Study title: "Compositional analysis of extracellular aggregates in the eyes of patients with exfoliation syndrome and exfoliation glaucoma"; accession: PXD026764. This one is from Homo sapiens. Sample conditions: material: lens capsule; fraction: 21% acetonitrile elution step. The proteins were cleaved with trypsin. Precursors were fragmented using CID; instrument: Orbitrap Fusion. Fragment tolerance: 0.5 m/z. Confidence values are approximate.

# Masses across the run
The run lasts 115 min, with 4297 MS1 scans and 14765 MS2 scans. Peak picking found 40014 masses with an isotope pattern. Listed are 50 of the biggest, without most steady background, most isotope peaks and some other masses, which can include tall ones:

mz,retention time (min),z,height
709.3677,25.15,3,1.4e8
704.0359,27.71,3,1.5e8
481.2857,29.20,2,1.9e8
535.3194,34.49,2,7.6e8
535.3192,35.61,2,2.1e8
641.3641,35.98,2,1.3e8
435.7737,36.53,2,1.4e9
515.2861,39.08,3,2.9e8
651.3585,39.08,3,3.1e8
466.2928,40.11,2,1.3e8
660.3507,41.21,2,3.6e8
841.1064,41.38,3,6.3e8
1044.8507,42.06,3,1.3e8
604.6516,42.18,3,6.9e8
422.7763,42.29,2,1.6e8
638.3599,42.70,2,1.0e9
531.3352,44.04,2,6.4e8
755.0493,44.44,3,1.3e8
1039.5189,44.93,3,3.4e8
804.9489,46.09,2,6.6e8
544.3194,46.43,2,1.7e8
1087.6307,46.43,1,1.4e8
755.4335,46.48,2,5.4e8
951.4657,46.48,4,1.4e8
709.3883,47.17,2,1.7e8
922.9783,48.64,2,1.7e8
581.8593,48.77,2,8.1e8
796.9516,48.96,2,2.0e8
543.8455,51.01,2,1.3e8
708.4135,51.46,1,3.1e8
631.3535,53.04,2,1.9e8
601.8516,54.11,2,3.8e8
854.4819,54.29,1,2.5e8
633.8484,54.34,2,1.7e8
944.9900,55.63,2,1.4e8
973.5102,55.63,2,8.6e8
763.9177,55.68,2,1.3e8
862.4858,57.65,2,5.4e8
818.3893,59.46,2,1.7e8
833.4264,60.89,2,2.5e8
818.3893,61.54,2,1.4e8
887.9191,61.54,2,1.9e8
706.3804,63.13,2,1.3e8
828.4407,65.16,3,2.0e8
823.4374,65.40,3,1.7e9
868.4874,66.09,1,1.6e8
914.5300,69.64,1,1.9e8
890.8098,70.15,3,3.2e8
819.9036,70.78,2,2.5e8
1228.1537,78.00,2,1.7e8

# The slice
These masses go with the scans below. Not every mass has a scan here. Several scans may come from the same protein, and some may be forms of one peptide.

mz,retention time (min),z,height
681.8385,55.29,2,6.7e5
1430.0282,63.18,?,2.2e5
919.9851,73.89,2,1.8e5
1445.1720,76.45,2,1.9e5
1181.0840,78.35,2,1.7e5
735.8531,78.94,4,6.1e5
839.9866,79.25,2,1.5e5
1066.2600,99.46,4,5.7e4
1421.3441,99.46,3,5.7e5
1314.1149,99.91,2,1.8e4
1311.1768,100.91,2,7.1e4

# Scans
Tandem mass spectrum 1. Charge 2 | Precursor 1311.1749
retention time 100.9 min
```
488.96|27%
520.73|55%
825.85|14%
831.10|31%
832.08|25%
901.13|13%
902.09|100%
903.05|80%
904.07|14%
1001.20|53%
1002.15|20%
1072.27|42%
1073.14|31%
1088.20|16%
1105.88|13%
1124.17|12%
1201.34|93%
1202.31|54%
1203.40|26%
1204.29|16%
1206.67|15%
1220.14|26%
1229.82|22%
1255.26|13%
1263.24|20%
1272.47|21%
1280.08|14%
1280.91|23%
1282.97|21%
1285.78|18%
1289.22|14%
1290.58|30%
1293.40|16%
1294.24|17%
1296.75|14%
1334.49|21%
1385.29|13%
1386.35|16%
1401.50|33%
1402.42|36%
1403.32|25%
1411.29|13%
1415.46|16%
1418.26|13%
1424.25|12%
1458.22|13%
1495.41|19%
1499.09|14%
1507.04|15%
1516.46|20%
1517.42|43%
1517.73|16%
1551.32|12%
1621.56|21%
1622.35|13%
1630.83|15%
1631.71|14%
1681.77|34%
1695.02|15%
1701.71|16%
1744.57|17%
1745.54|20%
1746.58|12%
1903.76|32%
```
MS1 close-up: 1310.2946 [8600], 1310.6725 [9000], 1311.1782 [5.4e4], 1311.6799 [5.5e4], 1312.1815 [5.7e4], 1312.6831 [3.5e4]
Candidates:
#1 NFLTQDSADLDSIEAVANEVLK[+229.1629] - 0.99
From: Laminin subunit beta-1 (LAMB1, P07942)
Interpreted peaks: 488.96 (y(2)), 831.10 (y(5)), 902.09 (y(6)), 1001.20 (y(7)), 1002.15 (y(7) iso1), 1072.27 (y(8)), 1073.14 (y(8) iso1), 1088.20 (b(10)-NH3), 1201.34 (y(9)), 1202.31 (y(9) iso1), 1220.14 (b(11)), 1289.22 (b(12)-H2O), 1401.50 (y(11)), 1516.46 (y(12)), 1744.57 (y(14)), 1745.54 (y(14) iso1)

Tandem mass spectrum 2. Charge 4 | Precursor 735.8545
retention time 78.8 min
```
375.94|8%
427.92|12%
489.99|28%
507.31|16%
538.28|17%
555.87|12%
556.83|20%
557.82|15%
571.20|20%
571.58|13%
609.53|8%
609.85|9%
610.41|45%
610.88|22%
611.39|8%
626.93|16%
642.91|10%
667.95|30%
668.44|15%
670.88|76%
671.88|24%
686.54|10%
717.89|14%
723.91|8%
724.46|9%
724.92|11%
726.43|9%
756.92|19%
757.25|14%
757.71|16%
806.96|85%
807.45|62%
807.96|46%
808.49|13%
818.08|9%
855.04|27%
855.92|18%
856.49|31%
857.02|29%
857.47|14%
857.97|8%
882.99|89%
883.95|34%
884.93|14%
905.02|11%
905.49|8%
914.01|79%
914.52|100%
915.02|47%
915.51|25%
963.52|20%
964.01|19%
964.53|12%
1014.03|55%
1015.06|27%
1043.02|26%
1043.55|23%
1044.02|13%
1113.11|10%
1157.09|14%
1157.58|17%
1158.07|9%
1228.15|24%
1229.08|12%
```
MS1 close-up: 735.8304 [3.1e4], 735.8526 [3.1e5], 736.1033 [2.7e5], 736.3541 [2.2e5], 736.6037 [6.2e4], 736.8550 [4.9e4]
Candidates:
#1 [+229.1629]-NPDDPDMVDVFMDHLDIDHNK[+229.1629] - 0.99
From: Filaggrin (FLG, P20930), a common contaminant
Interpreted peaks: 375.94 (y(1)), 427.92 (y(5)^2), 489.99 (y(2)), 555.87 (b(3)), 626.93 (y(3)), 642.91 (y(14)^3 or a(4)), 667.95 (y(9)^2), 670.88 (b(4)), 671.88 (b(4) iso1), 686.54 (y(15)^3), 757.25 (y(17)^3), 806.96 (y(11)^2), 855.04 (y(5) or a(6)), 856.49 (y(12)^2), 882.99 (b(6)), 883.95 (b(6) iso1), 914.52 (y(13)^2), 963.52 (y(14)^2), 1014.03 (b(7)), 1015.06 (b(7) iso1), 1043.02 (b(16)^2), 1113.11 (b(8)), 1157.09 (b(18)^2), 1228.15 (b(9)), 1229.08 (b(9) iso1)

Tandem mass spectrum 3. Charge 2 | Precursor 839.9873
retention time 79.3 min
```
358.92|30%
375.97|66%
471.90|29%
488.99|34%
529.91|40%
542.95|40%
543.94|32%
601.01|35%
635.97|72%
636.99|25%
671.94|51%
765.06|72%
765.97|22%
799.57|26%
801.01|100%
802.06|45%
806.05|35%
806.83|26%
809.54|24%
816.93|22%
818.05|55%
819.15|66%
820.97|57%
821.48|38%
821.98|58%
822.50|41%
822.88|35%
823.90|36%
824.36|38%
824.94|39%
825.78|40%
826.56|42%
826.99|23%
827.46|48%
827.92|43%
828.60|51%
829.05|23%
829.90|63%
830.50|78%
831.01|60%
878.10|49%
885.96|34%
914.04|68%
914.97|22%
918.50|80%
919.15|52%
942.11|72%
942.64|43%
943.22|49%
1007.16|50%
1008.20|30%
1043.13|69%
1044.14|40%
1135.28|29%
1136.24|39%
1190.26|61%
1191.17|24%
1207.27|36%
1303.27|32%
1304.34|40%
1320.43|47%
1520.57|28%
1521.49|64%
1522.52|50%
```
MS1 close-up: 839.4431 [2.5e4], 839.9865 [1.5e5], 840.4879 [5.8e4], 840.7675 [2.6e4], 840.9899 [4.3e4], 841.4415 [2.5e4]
Candidates:
#1 [+229.1629]-ELAEQ[+0.9840]LEFIK[+229.1629] - 0.99
From: Laminin subunit beta-1 (LAMB1, P07942)
Interpreted peaks: 358.92 (b(1)), 375.97 (y(1)), 471.90 (b(2)), 488.99 (y(2)), 542.95 (b(3)), 635.97 (y(3)), 636.99 (y(3) iso1), 671.94 (b(4)), 765.06 (y(4)), 765.97 (y(4) iso1), 801.01 (b(5)), 802.06 (b(5) iso1), 830.50 (p-H2O^2), 878.10 (y(5)), 914.04 (b(6)), 914.97 (b(6) iso1), 1007.16 (y(6)), 1008.20 (y(6) iso1), 1043.13 (b(7)), 1044.14 (b(7) iso1), 1136.24 (y(7)), 1190.26 (b(8)), 1191.17 (b(8) iso1), 1207.27 (y(8)), 1303.27 (b(9)), 1320.43 (y(9))

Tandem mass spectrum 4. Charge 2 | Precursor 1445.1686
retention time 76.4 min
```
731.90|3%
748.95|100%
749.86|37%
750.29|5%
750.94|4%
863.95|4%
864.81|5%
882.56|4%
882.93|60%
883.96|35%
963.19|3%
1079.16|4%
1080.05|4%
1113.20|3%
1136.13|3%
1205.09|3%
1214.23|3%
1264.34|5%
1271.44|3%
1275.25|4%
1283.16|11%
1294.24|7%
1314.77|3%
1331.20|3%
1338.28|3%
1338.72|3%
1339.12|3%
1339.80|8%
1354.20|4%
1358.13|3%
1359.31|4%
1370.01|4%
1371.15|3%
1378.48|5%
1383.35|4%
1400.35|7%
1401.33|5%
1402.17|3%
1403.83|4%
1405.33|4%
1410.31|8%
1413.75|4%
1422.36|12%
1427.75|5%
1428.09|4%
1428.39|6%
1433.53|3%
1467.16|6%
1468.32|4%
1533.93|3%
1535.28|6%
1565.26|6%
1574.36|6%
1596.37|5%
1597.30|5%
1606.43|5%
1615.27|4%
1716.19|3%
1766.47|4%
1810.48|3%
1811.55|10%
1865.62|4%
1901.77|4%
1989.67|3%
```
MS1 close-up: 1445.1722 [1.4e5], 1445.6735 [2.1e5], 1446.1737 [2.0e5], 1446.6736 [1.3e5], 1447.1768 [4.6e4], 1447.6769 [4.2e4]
Candidates:
#1 [+229.1629]-SC[+57.0215]YQDPVTLQ[+0.9840]LAC[+57.0215]VC[+57.0215]DPGYIGSR - 0.45
From: Laminin subunit beta-1 (LAMB1, P07942), if the peptide is right
Interpreted peaks: 748.95 (y(7)), 749.86 (y(7) iso1), 863.95 (y(8)), 882.93 (b(5)), 883.96 (b(5) iso1), 963.19 (b(6)-NH3), 1079.16 (b(7)), 1080.05 (b(7) iso1), 1275.25 (b(9)-H2O), 1283.16 (y(11)), 1354.20 (y(12)), 1405.33 (b(10)-NH3), 1422.36 (b(10)), 1535.28 (b(11)), 1596.37 (y(14)), 1597.30 (y(14) iso1), 1606.43 (b(12)), 1766.47 (b(13)), 1810.48 (y(16)), 1865.62 (b(14)), 1989.67 (y(18)-NH3)

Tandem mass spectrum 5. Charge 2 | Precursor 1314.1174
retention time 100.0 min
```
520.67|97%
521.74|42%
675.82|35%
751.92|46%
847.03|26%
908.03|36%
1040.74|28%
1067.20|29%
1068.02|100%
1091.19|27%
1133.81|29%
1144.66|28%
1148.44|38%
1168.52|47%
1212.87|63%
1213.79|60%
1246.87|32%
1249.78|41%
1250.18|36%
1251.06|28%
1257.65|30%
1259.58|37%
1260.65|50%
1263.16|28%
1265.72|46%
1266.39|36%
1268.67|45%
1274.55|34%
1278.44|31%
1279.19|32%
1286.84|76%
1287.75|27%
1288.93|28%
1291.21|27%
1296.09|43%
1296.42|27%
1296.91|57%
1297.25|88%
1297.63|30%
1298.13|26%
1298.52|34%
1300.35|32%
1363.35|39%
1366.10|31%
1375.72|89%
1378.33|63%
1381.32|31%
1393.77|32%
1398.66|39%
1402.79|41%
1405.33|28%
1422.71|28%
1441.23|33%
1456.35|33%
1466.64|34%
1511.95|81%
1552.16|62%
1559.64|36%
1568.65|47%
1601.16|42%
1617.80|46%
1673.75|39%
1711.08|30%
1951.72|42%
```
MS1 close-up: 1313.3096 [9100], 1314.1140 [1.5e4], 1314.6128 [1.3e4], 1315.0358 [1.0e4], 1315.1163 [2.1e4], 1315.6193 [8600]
Candidates:
#1 [+229.1629]-WSGSASRN[+0.9840]HHGSAQEQSRDGSR - 0.40
#2 [+229.1629]-WSGSASRNHHGSAQEQ[+0.9840]SRDGSR - 0.10
#3 [+229.1629]-WSGSASRNHHGSAQ[+0.9840]EQSRDGSR - 0.05
From: Filaggrin (FLG, P20930), a common contaminant, if the peptide is right
Interpreted peaks (first sequence): 1133.81 (y(10))

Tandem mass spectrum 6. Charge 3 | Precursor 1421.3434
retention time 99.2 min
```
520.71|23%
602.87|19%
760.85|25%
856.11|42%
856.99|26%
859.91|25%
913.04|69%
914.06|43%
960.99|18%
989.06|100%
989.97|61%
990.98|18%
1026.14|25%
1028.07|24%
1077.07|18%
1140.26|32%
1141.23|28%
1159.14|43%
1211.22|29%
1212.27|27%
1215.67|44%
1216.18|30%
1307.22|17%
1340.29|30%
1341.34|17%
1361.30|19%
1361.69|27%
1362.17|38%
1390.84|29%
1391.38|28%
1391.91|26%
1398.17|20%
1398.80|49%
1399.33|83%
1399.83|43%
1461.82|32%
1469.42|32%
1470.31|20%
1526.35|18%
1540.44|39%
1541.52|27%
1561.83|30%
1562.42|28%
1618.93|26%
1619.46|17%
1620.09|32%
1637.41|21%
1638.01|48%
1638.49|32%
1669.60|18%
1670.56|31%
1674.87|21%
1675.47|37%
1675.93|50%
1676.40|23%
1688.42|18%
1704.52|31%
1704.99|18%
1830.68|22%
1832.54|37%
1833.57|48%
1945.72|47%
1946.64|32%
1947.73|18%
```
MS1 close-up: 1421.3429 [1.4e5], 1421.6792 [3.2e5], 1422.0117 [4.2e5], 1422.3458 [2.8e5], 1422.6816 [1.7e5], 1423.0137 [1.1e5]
Candidates:
#1 [+229.1629]-QC[+57.0215]NEVEPGYYFATLDHYLYEAEEANLGPGVSIVER - 0.90
From: Laminin subunit beta-1 (LAMB1, P07942)
Interpreted peaks: 602.87 (y(5)), 856.11 (y(8)), 856.99 (y(8) iso1), 913.04 (y(9)), 914.06 (y(9) iso1), 989.06 (b(6)), 989.97 (b(6) iso1), 1026.14 (y(10)), 1077.07 (b(16)^2), 1140.26 (y(11)), 1141.23 (y(11) iso1), 1159.14 (b(17)^2), 1211.22 (y(12)), 1212.27 (y(12) iso1), 1215.67 (b(18)^2), 1340.29 (y(13)), 1341.34 (y(13) iso1), 1361.69 (b(20)^2), 1461.82 (b(22)^2), 1469.42 (y(14)), 1470.31 (y(14) iso1), 1526.35 (b(23)^2), 1540.44 (y(15)), 1541.52 (y(15) iso1), 1561.83 (b(24)^2), 1618.93 (b(25)^2), 1637.41 (y(29)^2), 1669.60 (y(16)), 1675.47 (b(26)^2), 1832.54 (y(17)), 1833.57 (y(17) iso1), 1945.72 (y(18)), 1946.64 (y(18) iso1)

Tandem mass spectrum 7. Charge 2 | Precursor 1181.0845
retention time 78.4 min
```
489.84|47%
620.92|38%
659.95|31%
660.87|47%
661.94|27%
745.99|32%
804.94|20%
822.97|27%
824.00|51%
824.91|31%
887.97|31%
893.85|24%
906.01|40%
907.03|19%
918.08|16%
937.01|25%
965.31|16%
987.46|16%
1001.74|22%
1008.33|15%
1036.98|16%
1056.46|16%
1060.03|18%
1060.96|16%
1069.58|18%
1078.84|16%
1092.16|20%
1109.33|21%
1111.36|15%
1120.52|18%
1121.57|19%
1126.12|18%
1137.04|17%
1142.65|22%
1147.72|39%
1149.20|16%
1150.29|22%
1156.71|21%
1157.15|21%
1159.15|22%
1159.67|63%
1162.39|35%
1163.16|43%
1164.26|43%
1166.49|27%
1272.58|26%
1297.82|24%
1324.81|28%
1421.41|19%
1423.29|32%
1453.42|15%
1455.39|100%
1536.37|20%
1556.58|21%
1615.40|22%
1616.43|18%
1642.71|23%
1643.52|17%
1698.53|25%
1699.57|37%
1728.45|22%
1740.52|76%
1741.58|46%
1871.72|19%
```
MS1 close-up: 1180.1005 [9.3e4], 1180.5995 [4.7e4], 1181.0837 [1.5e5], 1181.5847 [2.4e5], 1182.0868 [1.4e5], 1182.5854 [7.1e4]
Candidates: unassigned

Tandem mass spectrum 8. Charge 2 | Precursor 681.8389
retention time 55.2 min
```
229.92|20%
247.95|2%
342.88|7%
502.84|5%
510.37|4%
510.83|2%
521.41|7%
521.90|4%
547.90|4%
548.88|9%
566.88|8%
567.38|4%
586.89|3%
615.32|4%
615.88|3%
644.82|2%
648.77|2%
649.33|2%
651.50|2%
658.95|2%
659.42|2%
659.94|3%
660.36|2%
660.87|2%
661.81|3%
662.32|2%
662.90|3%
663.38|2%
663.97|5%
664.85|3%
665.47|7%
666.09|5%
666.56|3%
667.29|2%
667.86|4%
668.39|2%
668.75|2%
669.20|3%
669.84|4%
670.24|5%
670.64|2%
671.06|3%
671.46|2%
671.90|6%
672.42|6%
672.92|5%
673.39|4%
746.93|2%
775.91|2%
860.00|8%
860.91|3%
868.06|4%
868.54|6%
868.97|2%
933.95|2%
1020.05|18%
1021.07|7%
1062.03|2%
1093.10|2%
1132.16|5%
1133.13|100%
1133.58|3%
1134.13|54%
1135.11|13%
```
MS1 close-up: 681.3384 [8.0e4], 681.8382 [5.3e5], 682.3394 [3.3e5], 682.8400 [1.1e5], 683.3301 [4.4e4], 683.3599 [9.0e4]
Candidates:
#1 [+229.1629]-ATGQC[+57.0215]LC[+57.0215]LPN - 0.50
From: Laminin subunit beta-1 (LAMB1, P07942), if the peptide is right
Interpreted peaks: 229.92 (y(2)), 342.88 (y(3)), 502.84 (y(4)), 586.89 (b(4)), 615.88 (y(5)), 746.93 (b(5)), 775.91 (y(6)), 860.00 (b(6)), 860.91 (b(6) iso1), 1020.05 (b(7)), 1021.07 (b(7) iso1), 1133.13 (b(8))

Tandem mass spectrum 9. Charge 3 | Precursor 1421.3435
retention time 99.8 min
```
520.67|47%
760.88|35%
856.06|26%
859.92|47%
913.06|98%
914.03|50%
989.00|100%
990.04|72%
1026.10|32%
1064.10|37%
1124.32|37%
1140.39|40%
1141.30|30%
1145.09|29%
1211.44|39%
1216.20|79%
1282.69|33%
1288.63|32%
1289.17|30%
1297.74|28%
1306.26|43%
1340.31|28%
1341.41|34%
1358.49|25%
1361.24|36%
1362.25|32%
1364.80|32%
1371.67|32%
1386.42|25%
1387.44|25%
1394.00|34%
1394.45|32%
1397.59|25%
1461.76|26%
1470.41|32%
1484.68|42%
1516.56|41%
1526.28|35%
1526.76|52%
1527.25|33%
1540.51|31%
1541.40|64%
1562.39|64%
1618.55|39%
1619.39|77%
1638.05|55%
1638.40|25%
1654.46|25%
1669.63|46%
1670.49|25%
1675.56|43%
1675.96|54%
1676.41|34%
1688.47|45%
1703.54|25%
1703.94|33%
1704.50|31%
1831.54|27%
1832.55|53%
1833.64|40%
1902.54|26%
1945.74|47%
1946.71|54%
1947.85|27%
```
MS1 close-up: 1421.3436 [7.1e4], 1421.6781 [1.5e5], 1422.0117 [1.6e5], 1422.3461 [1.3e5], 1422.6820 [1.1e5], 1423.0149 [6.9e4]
Same precursor as scan 6. Recurring here: scan 6's y(10), y(11), y(12), y(13), y(15), y(16), y(17) and y(18).
Candidates:
#1 [+229.1629]-QC[+57.0215]NEVEPGYYFATLDHYLYEAEEANLGPGVSIVER - 0.90
From: Laminin subunit beta-1 (LAMB1, P07942)
Interpreted peaks: 760.88 (b(4)), 856.06 (y(8)), 859.92 (b(5)), 913.06 (y(9)), 914.03 (y(9) iso1), 989.00 (b(6)), 990.04 (b(6) iso1), 1026.10 (y(10)), 1140.39 (y(11)), 1141.30 (y(11) iso1), 1211.44 (y(12)), 1306.26 (b(9)), 1340.31 (y(13)), 1361.24 (b(20)^2), 1397.59 (y(25)^2 or b(21)^2), 1461.76 (b(22)^2), 1526.28 (b(23)^2), 1540.51 (y(15)), 1618.55 (b(25)^2), 1669.63 (y(16)), 1675.56 (b(26)^2), 1703.94 (b(27)^2), 1832.55 (y(17)), 1833.64 (y(17) iso1), 1945.74 (y(18)), 1946.71 (y(18) iso1)

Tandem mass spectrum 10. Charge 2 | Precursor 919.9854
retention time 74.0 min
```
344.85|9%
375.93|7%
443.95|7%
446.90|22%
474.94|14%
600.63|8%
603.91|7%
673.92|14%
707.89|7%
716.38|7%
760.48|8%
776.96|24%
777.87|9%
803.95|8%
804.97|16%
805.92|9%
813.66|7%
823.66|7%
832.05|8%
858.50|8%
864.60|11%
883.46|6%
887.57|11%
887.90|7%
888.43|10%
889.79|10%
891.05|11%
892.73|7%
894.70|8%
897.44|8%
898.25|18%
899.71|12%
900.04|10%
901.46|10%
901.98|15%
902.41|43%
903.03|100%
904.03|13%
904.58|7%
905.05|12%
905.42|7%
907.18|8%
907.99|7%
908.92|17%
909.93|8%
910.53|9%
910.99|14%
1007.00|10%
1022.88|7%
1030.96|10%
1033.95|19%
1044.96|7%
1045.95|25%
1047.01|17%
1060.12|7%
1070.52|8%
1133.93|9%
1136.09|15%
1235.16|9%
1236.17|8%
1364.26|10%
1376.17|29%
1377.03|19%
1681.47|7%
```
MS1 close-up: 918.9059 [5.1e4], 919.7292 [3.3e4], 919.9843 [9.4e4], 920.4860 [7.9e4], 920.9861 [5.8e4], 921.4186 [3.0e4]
Candidates:
#1 [+229.1629]-DVTEMMAQ[+0.9840]VEVK[+229.1629] - 0.75
From: Laminin subunit beta-1 (LAMB1, P07942), if the peptide is right
Interpreted peaks: 344.85 (b(1)), 375.93 (y(1)), 443.95 (b(2)), 474.94 (y(2)), 603.91 (y(3)), 673.92 (b(4)), 776.96 (a(5)), 804.97 (b(5)), 805.92 (b(5) iso1), 832.05 (y(5)), 910.53 (p-H2O^2), 1007.00 (b(7)), 1136.09 (b(8)), 1235.16 (b(9)), 1236.17 (b(9) iso1), 1364.26 (b(10))

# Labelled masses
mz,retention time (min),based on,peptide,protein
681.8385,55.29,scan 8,[+229.1629]-ATGQC[+57.0215]LC[+57.0215]LPN (uncertain),"LAMB1, if the peptide is right"
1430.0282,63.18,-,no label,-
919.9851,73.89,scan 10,[+229.1629]-DVTEMMAQ[+0.9840]VEVK[+229.1629] (uncertain),"LAMB1, if the peptide is right"
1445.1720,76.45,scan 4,[+229.1629]-SC[+57.0215]YQDPVTLQ[+0.9840]LAC[+57.0215]VC[+57.0215]DPGYIGSR (only a guess),"LAMB1, if the peptide is right"
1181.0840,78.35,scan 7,no label,-
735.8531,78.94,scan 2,[+229.1629]-NPDDPDMVDVFMDHLDIDHNK[+229.1629],"FLG, a contaminant"
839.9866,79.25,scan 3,[+229.1629]-ELAEQ[+0.9840]LEFIK[+229.1629],LAMB1
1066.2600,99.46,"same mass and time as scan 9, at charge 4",[+229.1629]-QC[+57.0215]NEVEPGYYFATLDHYLYEAEEANLGPGVSIVER,LAMB1
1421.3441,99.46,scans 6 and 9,[+229.1629]-QC[+57.0215]NEVEPGYYFATLDHYLYEAEEANLGPGVSIVER,LAMB1
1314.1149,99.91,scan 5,[+229.1629]-WSGSASRN[+0.9840]HHGSAQEQSRDGSR (only a guess),"FLG, a contaminant, if the peptide is right"
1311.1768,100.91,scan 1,NFLTQDSADLDSIEAVANEVLK[+229.1629],LAMB1

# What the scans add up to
- Scans 1, 3, 6 and 9: 3 peptides of Laminin subunit beta-1 (LAMB1, P07942). These scans cover residues 539-573, 1301-1310 and 1509-1530 of its 1786 residues. Scans 4, 8 and 10 may belong here too.